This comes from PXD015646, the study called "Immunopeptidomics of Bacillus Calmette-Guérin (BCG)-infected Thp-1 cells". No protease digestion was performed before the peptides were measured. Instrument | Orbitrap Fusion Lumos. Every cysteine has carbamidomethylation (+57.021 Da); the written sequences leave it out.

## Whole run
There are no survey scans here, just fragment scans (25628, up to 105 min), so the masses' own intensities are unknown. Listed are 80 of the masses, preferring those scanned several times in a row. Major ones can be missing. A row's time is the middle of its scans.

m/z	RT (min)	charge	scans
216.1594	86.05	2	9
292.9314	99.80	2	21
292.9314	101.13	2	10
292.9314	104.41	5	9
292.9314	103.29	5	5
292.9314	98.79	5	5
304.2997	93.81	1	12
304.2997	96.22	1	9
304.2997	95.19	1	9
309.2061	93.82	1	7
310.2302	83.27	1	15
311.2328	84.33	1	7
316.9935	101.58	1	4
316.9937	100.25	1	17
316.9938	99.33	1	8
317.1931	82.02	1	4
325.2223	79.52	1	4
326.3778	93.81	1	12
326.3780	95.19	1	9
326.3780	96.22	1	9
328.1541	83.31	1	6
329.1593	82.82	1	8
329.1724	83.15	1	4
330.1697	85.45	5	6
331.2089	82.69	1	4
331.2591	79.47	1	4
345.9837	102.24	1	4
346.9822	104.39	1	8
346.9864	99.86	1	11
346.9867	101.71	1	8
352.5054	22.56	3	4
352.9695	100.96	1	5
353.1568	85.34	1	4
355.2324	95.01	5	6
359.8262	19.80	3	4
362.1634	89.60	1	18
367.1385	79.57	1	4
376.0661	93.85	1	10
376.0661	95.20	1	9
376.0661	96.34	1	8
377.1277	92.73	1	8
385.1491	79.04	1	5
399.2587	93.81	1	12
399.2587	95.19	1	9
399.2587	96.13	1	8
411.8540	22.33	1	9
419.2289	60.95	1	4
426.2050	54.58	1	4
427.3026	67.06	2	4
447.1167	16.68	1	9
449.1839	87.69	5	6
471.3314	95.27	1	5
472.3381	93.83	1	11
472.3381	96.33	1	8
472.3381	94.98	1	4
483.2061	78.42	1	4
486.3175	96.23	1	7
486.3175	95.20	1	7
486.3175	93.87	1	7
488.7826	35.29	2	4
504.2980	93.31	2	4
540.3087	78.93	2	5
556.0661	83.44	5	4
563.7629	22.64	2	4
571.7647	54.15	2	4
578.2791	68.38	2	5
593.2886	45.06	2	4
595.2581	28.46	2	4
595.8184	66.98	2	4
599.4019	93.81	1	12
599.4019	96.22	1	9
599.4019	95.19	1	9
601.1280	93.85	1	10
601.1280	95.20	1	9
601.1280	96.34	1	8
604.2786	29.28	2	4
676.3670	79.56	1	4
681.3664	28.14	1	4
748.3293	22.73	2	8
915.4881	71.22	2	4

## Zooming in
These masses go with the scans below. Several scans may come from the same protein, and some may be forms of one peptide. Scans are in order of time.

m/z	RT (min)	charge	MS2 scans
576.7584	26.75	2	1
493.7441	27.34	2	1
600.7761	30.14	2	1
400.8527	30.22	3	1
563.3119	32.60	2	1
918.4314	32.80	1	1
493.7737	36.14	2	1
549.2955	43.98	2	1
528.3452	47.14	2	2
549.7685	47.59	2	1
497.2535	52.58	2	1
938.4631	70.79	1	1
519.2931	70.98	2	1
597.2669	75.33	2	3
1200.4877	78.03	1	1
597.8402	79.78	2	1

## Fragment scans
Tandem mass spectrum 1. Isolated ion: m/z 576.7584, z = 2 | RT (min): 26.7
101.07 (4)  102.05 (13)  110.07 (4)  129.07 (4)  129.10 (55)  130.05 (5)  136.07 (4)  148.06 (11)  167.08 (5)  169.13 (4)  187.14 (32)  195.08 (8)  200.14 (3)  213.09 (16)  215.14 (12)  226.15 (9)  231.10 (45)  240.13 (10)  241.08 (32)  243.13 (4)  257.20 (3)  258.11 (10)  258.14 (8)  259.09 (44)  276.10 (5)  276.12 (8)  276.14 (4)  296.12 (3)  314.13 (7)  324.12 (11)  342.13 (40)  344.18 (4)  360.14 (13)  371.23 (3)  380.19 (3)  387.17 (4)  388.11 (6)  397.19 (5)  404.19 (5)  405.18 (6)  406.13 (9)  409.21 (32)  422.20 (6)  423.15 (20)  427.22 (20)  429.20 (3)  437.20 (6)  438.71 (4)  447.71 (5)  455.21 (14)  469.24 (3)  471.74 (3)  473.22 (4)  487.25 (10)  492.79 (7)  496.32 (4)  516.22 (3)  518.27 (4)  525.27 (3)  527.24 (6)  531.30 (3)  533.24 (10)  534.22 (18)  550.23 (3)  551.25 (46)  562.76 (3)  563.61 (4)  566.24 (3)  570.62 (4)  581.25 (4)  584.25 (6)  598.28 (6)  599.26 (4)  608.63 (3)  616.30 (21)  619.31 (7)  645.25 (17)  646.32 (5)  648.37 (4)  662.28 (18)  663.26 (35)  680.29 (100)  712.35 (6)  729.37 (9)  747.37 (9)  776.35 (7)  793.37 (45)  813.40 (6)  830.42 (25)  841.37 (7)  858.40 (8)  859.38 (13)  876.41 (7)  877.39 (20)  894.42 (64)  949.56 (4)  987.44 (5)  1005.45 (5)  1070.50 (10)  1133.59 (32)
Ion assignments: 148.06 y1 +E | 276.12 y2 +Q | 423.15 y3 +M[Oxidation] | 551.25 y4 +K | 680.29 y5 +E | 793.37 y6 +I | 397.19 y6^2 | 894.42 y7 +T | 447.71 y7^2 | 259.09 b2 +EE | 360.14 b3 +T | 473.22 b4 +I | 877.39 b7 +EKM[Oxidation] | 1005.45 b8 +Q | 130.05 y1-18 | 258.11 y2-18 | 406.13 y3-17 | 487.25 y4-64 | 533.24 y4-18 | 534.22 y4-17 | 616.30 y5-64 | 662.28 y5-18 | 663.26 y5-17 | 729.37 y6-64 | 776.35 y6-17 | 830.42 y7-64 | 876.41 y7-18 | 438.71 y7-18^2 | 241.08 b2-18 | 342.13 b3-18 | 455.21 b4-18 | 584.25 b5-18 | 712.35 b6-18 | 813.40 b7-64 | 859.38 b7-18 | 987.44 b8-18 | 102.05 a1 | 231.10 a2 | 187.14 int TI-28 | 215.14 int TI | 240.13 int EK-18 | 243.13 int IE | 258.14 int EK | 276.10 int M[Oxidation]Q | 276.14 int KM[Oxidation] | 344.18 int ETI | 371.23 int IEK | 387.17 int EKM[Oxidation]-18 | 404.19 int KM[Oxidation]Q | 405.18 int EKM[Oxidation] | 518.27 int IEKM[Oxidation] | 101.07 Q immonium
Sequence: EETIEKM[Oxidation]QE - firm, 99%

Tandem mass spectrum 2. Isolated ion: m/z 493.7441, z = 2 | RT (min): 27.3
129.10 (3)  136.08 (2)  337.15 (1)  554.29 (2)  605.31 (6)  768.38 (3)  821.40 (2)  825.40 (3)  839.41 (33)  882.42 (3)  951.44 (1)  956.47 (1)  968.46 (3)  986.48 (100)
Ion assignments: 821.40 b8 | 605.31 y5-17 | 768.38 y6-17 | 825.40 y7-17 | 882.42 y8-17 | 986.48 precursor | 136.08 Y immonium
Sequence: SGGYGSRRF - tentative, 60%; else none of these - tentative, 40%

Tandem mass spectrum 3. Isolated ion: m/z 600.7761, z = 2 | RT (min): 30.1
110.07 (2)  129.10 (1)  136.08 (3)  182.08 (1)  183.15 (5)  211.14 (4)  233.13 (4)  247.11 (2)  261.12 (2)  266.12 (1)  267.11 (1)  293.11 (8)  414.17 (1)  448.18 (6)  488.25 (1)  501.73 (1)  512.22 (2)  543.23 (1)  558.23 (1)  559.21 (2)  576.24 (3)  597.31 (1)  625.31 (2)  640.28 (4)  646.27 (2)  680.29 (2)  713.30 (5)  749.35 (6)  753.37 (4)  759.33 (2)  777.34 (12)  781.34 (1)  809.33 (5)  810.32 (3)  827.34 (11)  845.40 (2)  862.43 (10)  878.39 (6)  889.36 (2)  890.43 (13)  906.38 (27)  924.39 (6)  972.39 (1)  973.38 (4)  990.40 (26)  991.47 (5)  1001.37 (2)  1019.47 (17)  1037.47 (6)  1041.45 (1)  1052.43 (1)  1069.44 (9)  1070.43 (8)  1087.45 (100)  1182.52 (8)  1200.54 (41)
Ion assignments: 182.08 y1 +Y | 448.18 y3 +HE | 576.24 y4 +Q | 713.30 y5 +H | 827.34 y6 +N | 414.17 y6^2 | 990.40 y7 +Y | 1087.45 y8 +P | 211.14 b2 +LP | 488.25 b4 +YN | 625.31 b5 +H | 753.37 b6 +Q | 890.43 b7 +H | 1019.47 b8 +E | 293.11 y2-18 | 558.23 y4-18 | 559.21 y4-17 | 809.33 y6-18 | 810.32 y6-17 | 972.39 y7-18 | 973.38 y7-17 | 1069.44 y8-18 | 1070.43 y8-17 | 501.73 b8-17^2 | 183.15 a2 | 597.31 a5 | 862.43 a7 | 991.47 a8 | 1200.54 precursor | 233.13 int PY-28 | 261.12 int PY | 266.12 int HQ | 267.11 int HE | 512.22 int PYNH | 543.23 int YNHQ | 640.28 int PYNHQ | 777.34 int PYNHQH | 110.07 H immonium | 136.08 Y immonium
Sequence: LPYNHQHEY - firm, 99%

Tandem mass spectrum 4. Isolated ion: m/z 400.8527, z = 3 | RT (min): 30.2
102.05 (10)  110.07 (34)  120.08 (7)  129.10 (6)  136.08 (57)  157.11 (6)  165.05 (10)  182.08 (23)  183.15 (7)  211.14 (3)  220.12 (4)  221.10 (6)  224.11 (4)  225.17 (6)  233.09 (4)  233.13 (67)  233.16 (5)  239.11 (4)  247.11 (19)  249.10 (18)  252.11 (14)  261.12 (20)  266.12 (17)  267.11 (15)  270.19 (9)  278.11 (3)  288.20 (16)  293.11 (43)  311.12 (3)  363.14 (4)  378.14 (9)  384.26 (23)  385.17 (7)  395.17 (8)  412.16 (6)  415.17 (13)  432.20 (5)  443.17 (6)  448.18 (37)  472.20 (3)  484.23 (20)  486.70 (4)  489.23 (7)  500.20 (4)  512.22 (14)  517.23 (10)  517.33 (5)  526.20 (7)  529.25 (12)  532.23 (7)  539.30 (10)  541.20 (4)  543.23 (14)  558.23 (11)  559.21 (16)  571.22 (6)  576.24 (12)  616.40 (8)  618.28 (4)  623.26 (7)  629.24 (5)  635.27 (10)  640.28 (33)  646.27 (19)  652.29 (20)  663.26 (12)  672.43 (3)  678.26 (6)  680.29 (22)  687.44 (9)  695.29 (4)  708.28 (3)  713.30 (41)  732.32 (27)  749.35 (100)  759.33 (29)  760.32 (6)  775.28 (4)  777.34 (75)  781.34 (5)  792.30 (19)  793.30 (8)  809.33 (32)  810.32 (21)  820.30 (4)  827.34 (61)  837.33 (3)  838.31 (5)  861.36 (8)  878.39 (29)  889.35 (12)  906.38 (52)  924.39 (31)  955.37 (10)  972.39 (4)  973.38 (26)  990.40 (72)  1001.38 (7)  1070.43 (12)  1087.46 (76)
The same neutral mass as scan 3, at another charge and at about the same time. The peaks in common include that scan's b2, y1, y3, y4, y5, y6, y7 and y8.
Ion assignments: 182.08 y1 +Y | 311.12 y2 +E | 448.18 y3 +H | 576.24 y4 +Q | 713.30 y5 +H | 827.34 y6 +N | 990.40 y7 +Y | 1087.46 y8 +P | 211.14 b2 +LP | 293.11 y2-18 | 558.23 y4-18 | 559.21 y4-17 | 695.29 y5-18 | 809.33 y6-18 | 810.32 y6-17 | 972.39 y7-18 | 973.38 y7-17 | 486.70 y7-18^2 | 1070.43 y8-17 | 183.15 a2 | 395.17 int QHE | 415.17 int YNH | 512.22 int PYNH | 517.23 int NHQH | 532.23 int HQHE | 543.23 int YNHQ | 640.28 int PYNHQ | 777.34 int PYNHQH | 102.05 E immonium | 110.07 H immonium | 136.08 Y immonium
Sequence: LPYNHQHEY - firm, 99%

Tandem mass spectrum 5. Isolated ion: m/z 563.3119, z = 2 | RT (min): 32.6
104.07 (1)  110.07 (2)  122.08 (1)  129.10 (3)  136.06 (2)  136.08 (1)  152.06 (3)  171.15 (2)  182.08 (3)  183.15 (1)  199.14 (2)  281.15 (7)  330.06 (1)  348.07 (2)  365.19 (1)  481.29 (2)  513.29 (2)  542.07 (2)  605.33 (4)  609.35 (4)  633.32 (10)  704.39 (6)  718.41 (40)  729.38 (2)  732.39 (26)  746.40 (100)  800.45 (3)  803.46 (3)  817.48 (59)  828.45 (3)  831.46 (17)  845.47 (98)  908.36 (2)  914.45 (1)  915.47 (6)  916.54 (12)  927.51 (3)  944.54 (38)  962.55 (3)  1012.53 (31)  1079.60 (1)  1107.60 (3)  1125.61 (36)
Ion assignments: 182.08 y1 +Y | 281.15 y2 +V | 915.47 y7 | 1012.53 y8 +P | 481.29 b4 | 609.35 b5 +Q | 746.40 b6 +H | 845.47 b7 +V | 944.54 b8 +V | 729.38 b6-17 | 365.19 b6-17^2 | 828.45 b7-17 | 927.51 b8-17 | 183.15 a2 | 718.41 a6 | 817.48 a7 | 916.54 a8 | 1125.61 precursor | 171.15 int VV-28 | 199.14 int VV | 633.32 int PNRQH | 732.39 int PNRQHV | 110.07 H immonium | 136.08 Y immonium
Sequence: LPNRQHVVY - firm, 99%

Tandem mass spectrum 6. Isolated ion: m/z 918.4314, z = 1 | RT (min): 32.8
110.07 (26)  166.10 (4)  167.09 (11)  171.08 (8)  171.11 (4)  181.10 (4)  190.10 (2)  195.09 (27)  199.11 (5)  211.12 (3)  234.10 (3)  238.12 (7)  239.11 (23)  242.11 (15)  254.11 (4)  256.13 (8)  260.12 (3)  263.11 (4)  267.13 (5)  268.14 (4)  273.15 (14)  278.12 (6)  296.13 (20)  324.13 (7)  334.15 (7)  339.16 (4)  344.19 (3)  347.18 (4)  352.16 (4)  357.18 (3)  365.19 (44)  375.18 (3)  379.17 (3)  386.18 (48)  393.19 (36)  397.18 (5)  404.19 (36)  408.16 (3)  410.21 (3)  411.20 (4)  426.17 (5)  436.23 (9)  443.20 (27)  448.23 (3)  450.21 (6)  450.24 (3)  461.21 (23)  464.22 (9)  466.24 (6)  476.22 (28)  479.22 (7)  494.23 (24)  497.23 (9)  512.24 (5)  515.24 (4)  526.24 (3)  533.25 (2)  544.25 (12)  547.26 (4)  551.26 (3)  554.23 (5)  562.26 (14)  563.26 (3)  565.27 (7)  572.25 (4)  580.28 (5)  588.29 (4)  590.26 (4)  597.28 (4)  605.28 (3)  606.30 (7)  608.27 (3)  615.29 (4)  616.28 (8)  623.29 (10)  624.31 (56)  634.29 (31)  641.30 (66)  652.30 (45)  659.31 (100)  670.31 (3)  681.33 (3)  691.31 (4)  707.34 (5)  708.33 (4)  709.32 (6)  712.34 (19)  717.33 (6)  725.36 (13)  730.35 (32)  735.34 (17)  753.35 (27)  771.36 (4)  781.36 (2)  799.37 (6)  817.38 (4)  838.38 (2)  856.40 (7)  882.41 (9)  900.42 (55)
Ion assignments: 267.13 y2 +TF | 404.19 y3 +H | 461.21 y4 +G | 562.26 y5 +T | 659.31 y6 +P | 730.35 y7 +A | 817.38 y8 +S | 260.12 b3 +TSA | 357.18 b4 +P | 515.24 b6 +TG | 652.30 b7 +H | 753.35 b8 +T | 386.18 y3-18 | 443.20 y4-18 | 544.25 y5-18 | 641.30 y6-18 | 712.34 y7-18 | 799.37 y8-18 | 339.16 b4-18 | 497.23 b6-18 | 634.29 b7-18 | 735.34 b8-18 | 624.31 a7 | 725.36 a8 | 900.42 precursor-18 | 167.09 int GH-28 | 171.11 int PT-28 | 181.10 int PT-18 | 195.09 int GH | 199.11 int PT | 211.12 int HT-28 | 238.12 int SAP-18 | 239.11 int HT | 256.13 int SAP | 278.12 int TGH-18 | 296.13 int TGH | 393.19 int PTGH | 397.18 int TGHT | 494.23 int PTGHT | 110.07 H immonium
Sequence: TSAPTGHTF - firm, 99%

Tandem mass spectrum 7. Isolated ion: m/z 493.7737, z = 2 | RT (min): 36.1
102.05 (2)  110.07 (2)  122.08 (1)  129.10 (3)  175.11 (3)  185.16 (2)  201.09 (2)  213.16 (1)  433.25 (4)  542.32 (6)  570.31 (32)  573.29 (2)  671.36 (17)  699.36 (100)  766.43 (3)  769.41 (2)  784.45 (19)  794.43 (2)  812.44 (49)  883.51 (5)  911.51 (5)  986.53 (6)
Ion assignments: 175.11 y2 +VG | 433.25 b3 +RLY | 570.31 b4 +H | 699.36 b5 +E | 812.44 b6 +L | 911.51 b7 +V | 794.43 b6-18 | 542.32 a4 | 671.36 a5 | 784.45 a6 | 883.51 a7 | 185.16 int LV-28 | 213.16 int LV | 102.05 E immonium | 110.07 H immonium
Sequence: RLYHELVG - good, 90%; else LNRWELVG - speculative, 5%
Different peptides fit this precursor.

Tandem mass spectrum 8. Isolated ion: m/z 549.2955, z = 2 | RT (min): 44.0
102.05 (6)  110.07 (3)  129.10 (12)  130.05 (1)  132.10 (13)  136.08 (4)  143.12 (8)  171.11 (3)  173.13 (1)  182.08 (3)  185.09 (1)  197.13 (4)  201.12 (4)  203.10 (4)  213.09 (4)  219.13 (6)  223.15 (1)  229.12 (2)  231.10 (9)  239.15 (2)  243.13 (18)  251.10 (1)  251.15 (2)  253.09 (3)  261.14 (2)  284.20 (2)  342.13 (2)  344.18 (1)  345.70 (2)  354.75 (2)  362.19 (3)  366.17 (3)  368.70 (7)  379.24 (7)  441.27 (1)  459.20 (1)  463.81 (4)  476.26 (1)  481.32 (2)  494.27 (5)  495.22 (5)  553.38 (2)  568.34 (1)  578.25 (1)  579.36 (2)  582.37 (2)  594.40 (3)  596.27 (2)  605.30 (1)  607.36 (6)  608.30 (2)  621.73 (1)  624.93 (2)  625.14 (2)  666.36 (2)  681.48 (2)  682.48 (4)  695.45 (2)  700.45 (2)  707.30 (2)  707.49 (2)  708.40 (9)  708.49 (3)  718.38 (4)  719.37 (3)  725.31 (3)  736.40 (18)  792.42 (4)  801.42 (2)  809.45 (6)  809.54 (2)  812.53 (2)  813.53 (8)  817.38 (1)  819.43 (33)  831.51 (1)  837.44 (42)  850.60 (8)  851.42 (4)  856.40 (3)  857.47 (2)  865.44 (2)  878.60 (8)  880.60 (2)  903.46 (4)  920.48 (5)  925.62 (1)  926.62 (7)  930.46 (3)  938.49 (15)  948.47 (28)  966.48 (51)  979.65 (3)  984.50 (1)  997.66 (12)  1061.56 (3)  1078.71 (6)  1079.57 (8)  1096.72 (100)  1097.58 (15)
Ion assignments: 132.10 y1 +L | 261.14 y2 +E | 362.19 y3 +T | 856.40 y7 | 379.24 b3 +KIH | 494.27 b4 +D | 607.36 b5 +L | 736.40 b6 +E | 368.70 b6^2 | 837.44 b7 +T | 966.48 b8 +E | 243.13 y2-18 | 344.18 y3-18 | 476.26 b4-18 | 718.38 b6-18 | 719.37 b6-17 | 819.43 b7-18 | 948.47 b8-18 | 579.36 a5 | 708.40 a6 | 809.45 a7 | 938.49 a8 | 1097.58 precursor | 366.17 int IHD | 459.20 int DLET | 495.22 int HDLE | 102.05 E immonium | 110.07 H immonium
Sequence: KIHDLETEL - firm, 99%
Apparently also in the isolation window: GLIIRKPVTV [z=2] - 171.11 b2 | 219.13 y2 | 284.20 b3 | 553.38 b5 | 812.53 y7 | 925.62 y8

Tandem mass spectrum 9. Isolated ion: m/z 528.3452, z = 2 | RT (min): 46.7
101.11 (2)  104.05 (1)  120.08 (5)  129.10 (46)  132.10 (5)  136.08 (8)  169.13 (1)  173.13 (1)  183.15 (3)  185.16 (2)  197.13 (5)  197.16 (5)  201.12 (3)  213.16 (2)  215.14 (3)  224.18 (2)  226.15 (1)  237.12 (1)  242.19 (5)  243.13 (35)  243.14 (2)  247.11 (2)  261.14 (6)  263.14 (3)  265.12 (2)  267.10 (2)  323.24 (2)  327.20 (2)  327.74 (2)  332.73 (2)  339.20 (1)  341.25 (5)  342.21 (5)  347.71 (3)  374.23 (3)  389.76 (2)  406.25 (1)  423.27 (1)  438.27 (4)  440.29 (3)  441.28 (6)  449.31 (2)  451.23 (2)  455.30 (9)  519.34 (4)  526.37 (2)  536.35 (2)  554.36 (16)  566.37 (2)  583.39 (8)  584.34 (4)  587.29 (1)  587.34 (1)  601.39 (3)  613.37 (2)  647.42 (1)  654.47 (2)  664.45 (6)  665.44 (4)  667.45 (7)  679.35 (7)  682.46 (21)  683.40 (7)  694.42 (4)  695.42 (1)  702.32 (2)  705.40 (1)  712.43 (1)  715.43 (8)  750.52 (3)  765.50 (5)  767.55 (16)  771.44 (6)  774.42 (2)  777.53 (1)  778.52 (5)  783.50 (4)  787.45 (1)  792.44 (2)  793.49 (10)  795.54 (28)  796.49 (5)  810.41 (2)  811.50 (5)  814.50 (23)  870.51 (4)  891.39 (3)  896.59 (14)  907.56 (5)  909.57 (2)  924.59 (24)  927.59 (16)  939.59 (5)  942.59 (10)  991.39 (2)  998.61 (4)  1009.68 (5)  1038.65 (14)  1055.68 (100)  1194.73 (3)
Ion assignments: 132.10 y1 +L | 261.14 y2 +E | 374.23 y3 +I | 601.39 y5 +KV | 715.43 y6 +N | 814.50 y7 +V | 927.59 y8 +L | 242.19 b2 +KL | 341.25 b3 +V | 455.30 b4 +N | 583.39 b5 +K | 682.46 b6 +V | 795.54 b7 +I | 924.59 b8 +E | 243.13 y2-18 | 796.49 y7-18 | 909.57 y8-18 | 224.18 b2-18 | 323.24 b3-18 | 438.27 b4-17 | 566.37 b5-17 | 664.45 b6-18 | 665.44 b6-17 | 332.73 b6-18^2 | 777.53 b7-18 | 778.52 b7-17 | 389.76 b7-17^2 | 907.56 b8-17 | 101.11 a1 | 654.47 a6 | 767.55 a7 | 896.59 a8 | 519.34 precursor-18^2 | 1055.68 precursor | 327.20 int LVN | 342.21 int VNK | 441.28 int VNKV
Sequence: KLVNKVIEL - firm, 99%

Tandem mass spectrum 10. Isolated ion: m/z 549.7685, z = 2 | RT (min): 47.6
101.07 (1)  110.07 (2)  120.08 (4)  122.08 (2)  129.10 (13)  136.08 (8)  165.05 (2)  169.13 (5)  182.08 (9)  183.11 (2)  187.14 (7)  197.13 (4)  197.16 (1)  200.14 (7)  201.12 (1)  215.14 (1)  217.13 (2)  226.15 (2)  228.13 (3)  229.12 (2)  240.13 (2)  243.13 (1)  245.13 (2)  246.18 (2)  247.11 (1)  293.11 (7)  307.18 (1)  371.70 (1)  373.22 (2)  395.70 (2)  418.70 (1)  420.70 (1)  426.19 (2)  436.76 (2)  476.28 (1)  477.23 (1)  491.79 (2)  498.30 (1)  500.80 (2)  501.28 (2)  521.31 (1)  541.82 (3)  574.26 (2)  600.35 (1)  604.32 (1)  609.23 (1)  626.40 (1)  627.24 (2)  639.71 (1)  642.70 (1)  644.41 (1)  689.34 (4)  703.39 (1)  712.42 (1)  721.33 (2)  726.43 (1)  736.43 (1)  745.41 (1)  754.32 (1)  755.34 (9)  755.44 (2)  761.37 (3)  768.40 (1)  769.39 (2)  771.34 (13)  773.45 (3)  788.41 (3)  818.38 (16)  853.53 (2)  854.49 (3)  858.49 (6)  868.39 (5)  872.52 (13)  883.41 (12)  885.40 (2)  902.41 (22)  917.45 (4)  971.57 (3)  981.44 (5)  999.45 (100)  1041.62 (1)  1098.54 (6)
Ion assignments: 182.08 y1 +Y | 627.24 y5 | 755.34 y6 +K | 902.41 y7 +F | 999.45 y8 +P | 197.13 b2 +VP | 600.35 b5 +FKQ | 788.41 b7 +GM | 917.45 b8 +E | 293.11 y2-18 | 609.23 y5-18 | 981.44 y8-18 | 228.13 b4-17^2 | 169.13 a2 | 217.13 int PF-28 | 245.13 int PF | 373.22 int PFK | 501.28 int PFKQ | 689.34 int PFKQGM | 101.07 Q immonium | 120.08 F immonium | 136.08 Y immonium
Sequence: VPFKQGMEY - firm, 99%
Apparently also in the isolation window: KILEELQKV [z=2] - 246.18 y2 | 726.43 b6 | 745.41 y6 | 854.49 b7 | 858.49 y7 | 971.57 y8

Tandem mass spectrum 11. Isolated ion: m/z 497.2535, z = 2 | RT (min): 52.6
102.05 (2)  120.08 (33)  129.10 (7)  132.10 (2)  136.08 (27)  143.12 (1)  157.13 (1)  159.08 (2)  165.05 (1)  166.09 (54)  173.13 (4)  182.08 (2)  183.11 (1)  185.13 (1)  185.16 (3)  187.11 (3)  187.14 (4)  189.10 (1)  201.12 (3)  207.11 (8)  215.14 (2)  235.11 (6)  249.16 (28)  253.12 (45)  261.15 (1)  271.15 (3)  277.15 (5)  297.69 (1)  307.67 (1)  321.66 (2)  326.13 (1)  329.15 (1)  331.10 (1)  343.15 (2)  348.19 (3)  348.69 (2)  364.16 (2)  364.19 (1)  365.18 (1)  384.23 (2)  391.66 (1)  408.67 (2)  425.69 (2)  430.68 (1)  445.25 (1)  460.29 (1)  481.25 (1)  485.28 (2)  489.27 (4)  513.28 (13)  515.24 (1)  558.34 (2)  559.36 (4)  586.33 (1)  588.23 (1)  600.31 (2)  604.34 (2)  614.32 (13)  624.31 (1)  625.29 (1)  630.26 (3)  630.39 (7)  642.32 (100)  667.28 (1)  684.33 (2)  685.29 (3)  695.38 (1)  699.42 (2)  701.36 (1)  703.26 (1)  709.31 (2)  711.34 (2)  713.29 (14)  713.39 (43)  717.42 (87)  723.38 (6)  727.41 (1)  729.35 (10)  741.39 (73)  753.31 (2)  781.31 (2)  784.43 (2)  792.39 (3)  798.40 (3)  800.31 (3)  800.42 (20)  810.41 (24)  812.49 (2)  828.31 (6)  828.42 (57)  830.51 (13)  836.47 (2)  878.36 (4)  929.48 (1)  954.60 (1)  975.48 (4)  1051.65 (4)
Ion assignments: 166.09 y1 +F | 253.12 y2 +S | 271.15 b3 +GGR | 384.23 b4 +L | 513.28 b5 +E | 642.32 b6 +E | 321.66 b6^2 | 741.39 b7 +V | 828.42 b8 +S | 235.11 y2-18 | 624.31 b6-18 | 625.29 b6-17 | 723.38 b7-18 | 810.41 b8-18 | 485.28 a5 | 614.32 a6 | 713.39 a7 | 800.42 a8 | 187.11 int VS | 102.05 E immonium | 120.08 F immonium
Sequence: GGRLEEVSF - firm, 99%
Apparently also in the isolation window: YLSAVRATL [z=2] - 132.10 y1 | 277.15 b2 | 364.19 b3 | 460.29 y4 | 559.36 y5 | 630.39 y6 | 717.42 y7 | 830.51 y8

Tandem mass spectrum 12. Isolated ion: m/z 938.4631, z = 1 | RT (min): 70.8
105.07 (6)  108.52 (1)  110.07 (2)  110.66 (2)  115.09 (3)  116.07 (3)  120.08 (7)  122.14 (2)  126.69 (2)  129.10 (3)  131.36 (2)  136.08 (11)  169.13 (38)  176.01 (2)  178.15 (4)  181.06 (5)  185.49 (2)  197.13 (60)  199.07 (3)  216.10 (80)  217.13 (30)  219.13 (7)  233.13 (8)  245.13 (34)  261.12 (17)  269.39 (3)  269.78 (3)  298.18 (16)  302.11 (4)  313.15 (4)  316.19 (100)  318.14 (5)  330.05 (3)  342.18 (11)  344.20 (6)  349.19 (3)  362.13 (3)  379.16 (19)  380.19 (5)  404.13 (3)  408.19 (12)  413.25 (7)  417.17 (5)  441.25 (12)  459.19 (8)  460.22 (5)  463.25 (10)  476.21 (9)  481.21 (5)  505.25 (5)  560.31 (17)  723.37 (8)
Ion assignments: 219.13 y2 +VT | 316.19 y3 +P | 463.25 y4 +F | 560.31 y5 +P | 723.37 y6 +Y | 216.10 b2 +SQ | 379.16 b3 +Y | 476.21 b4 +P | 298.18 y3-18 | 459.19 b4-17 | 169.13 int PV-28 | 197.13 int PV | 217.13 int PF-28 | 233.13 int YP-28 | 245.13 int PF | 261.12 int YP | 342.18 int PFP | 344.20 int FPV | 408.19 int YPF | 441.25 int PFPV | 505.25 int YPFP | 120.08 F immonium | 136.08 Y immonium
Sequence: SQYPFPVT - firm, 99%

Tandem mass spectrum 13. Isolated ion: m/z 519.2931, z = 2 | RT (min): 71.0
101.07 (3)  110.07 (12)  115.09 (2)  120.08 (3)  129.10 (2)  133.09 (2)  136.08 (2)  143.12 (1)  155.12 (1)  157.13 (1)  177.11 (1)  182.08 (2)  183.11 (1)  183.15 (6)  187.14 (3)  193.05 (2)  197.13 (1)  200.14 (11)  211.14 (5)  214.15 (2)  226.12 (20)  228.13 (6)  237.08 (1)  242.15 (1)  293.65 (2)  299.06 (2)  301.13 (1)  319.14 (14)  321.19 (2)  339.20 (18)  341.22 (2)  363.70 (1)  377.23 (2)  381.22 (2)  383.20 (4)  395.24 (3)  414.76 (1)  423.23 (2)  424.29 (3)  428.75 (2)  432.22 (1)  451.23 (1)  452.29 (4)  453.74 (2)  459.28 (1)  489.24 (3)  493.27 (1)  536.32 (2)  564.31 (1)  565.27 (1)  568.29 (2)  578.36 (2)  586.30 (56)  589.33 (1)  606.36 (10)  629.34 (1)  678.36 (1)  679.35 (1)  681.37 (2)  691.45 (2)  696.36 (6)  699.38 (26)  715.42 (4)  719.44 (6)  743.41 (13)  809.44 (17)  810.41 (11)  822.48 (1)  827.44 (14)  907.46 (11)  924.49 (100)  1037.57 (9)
Ion assignments: 182.08 y1 +Y | 319.14 y2 +H | 432.22 y3 +L | 489.24 y4 +G | 586.30 y5 +P | 293.65 y5^2 | 699.38 y6 +L | 827.44 y7 +Q | 924.49 y8 +P | 211.14 b2 +LP | 339.20 b3 +Q | 452.29 b4 +L | 606.36 b6 +PG | 719.44 b7 +L | 428.75 b8^2 +H | 301.13 y2-18 | 810.41 y7-17 | 907.46 y8-17 | 321.19 b3-18 | 589.33 b6-17 | 183.15 a2 | 424.29 a4 | 578.36 a6 | 691.45 a7 | 1037.57 precursor | 214.15 int QL-28 | 226.12 int PQ | 242.15 int QL | 493.27 int PQLPG | 101.07 Q immonium | 110.07 H immonium | 136.08 Y immonium
Sequence: LPQLPGLHY - firm, 99%

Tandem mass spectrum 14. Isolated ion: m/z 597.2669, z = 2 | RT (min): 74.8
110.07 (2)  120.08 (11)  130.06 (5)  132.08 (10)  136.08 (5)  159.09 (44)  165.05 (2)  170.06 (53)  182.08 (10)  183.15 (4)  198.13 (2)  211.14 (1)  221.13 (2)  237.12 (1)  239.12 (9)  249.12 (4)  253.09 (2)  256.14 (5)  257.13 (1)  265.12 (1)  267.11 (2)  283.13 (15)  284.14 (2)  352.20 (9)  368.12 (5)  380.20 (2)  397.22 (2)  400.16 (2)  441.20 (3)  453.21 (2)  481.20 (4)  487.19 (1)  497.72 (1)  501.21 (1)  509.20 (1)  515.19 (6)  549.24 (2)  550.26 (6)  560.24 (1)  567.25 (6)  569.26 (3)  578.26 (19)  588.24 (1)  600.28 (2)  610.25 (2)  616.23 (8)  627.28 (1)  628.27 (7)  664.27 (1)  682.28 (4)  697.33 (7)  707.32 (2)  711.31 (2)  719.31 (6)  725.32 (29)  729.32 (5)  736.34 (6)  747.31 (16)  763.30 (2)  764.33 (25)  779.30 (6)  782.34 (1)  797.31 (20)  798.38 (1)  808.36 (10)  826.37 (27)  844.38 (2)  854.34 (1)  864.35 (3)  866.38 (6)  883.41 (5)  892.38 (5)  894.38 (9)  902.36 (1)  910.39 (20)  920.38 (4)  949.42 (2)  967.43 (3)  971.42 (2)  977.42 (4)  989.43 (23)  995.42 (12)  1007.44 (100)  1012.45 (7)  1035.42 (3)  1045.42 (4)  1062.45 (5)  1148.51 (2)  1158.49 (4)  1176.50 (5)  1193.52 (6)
Ion assignments: 182.08 y1 +Y | 283.13 y2 +T | 567.25 y4 +HF | 682.28 y5 +D | 797.31 y6 +D | 910.39 y7 +I | 1007.44 y8 +P | 284.14 b2 +WP | 397.22 b3 +I | 627.28 b5 +DD | 764.33 b6 +H | 1012.45 b8 +FT | 265.12 y2-18 | 549.24 y4-18 | 664.27 y5-18 | 779.30 y6-18 | 892.38 y7-18 | 989.43 y8-18 | 497.72 b8-18^2 | 256.14 a2 | 736.34 a6 | 1193.52 precursor | 183.15 int PI-28 | 211.14 int PI | 221.13 int FT-28 | 249.12 int FT | 253.09 int DH | 368.12 int DDH | 400.16 int DHF | 441.20 int PIDD | 481.20 int IDDH | 501.21 int DHFT | 515.19 int DDHF | 578.26 int PIDDH | 725.32 int PIDDHF | 110.07 H immonium | 120.08 F immonium | 136.08 Y immonium | 159.09 W immonium
Sequence: WPIDDHFTY - firm, 99%

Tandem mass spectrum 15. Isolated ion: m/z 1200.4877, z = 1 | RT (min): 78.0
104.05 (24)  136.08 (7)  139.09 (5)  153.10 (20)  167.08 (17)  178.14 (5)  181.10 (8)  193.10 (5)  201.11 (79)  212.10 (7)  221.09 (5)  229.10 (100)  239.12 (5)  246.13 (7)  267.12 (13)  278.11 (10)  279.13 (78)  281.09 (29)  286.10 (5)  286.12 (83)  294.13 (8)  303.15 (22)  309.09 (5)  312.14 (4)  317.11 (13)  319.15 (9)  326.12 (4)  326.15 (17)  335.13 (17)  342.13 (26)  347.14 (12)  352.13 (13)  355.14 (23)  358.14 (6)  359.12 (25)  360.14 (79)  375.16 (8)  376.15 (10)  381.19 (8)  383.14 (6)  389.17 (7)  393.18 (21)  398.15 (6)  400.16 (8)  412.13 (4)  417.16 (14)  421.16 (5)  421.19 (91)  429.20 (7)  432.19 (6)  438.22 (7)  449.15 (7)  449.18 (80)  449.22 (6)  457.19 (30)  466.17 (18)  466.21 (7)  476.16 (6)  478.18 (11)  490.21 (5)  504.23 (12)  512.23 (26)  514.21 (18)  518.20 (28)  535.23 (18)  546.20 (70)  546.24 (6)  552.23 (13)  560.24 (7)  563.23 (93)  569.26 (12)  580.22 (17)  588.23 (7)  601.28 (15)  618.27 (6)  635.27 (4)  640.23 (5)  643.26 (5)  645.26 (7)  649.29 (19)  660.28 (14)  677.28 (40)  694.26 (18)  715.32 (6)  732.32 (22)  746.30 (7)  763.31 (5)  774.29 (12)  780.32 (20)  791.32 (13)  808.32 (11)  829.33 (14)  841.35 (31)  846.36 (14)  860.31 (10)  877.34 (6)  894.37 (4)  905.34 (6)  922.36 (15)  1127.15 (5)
Ion assignments: 279.13 y2 +PY | 393.18 y3 +N | 841.35 y7 | 229.10 b2 +MP | 360.14 b3 +M | 457.19 b4 +P | 588.23 b5 +M | 645.26 b6 +G | 808.32 b7 +Y | 922.36 b8 +N | 375.16 y3-18 | 905.34 b8-17 | 201.11 a2 | 429.20 a4 | 560.24 a5 | 780.32 a7 | 286.12 int PMG | 326.15 int PMP | 335.13 int GYN | 352.13 int MGY | 417.16 int MPMG | 432.19 int GYNP | 449.18 int PMGY | 466.17 int MGYN | 514.21 int PMPMG | 563.23 int PMGYN | 660.28 int PMGYNP | 677.28 int PMPMGY | 104.05 M immonium | 136.08 Y immonium
Sequence: MPMPMGYNPY - firm, 99%

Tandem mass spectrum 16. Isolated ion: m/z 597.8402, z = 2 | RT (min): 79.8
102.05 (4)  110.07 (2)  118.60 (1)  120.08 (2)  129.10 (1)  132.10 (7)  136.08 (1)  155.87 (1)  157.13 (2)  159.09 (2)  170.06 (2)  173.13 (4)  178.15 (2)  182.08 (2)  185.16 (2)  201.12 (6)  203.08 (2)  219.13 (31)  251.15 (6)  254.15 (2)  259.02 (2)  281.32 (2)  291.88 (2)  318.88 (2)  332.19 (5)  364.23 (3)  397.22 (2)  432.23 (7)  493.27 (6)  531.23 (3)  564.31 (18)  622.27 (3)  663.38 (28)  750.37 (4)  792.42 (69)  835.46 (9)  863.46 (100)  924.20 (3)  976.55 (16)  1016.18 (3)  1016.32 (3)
Ion assignments: 132.10 y1 +L | 219.13 y2 +S | 251.15 b2 +HL | 364.23 b3 +I | 493.27 b4 +E | 564.31 b5 +A | 663.38 b6 +V | 332.19 b6^2 | 792.42 b7 +E | 863.46 b8 +A | 432.23 b8^2 | 976.55 b9 +I | 201.12 y2-18 | 835.46 a8 | 102.05 E immonium | 110.07 H immonium
Sequence: HLIEAVEAISL - firm, 99%

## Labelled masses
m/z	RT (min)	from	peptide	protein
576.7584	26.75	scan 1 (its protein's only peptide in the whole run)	EETIEKM[Oxidation]QE	RPL26 (rests on one peptide)
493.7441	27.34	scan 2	SGGYGSRRF (uncertain)	HNRNPA3, if the peptide is right
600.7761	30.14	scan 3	LPYNHQHEY	FADS2
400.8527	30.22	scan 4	LPYNHQHEY	FADS2
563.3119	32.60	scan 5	LPNRQHVVY	ECM1
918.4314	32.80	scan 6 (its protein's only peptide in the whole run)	TSAPTGHTF	KIAA2013 (rests on one peptide)
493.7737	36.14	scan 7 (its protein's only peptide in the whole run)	RLYHELVG	ARHGAP45 (rests on one peptide)
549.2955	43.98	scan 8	KIHDLETEL	CDK5RAP2
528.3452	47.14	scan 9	KLVNKVIEL	RAB3GAP2
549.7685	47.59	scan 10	VPFKQGMEY	APEH
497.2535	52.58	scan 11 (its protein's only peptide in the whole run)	GGRLEEVSF	CSRNP1 (rests on one peptide)
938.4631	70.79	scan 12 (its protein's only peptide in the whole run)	SQYPFPVT	RABGAP1L (rests on one peptide)
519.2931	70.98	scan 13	LPQLPGLHY	ADAMTS2
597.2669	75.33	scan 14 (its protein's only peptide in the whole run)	WPIDDHFTY	LY75 (rests on one peptide)
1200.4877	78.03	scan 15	MPMPMGYNPY	PDCD6IP
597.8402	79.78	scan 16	HLIEAVEAISL	RAB3GAP2

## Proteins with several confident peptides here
- Scans 9 and 16: 2 peptides of Rab3 GTPase-activating protein non-catalytic subunit (RAB3GAP2, Q9H2M9, Homo sapiens). These scans cover residues 1359-1367 and 1380-1390 of its 1393 residues.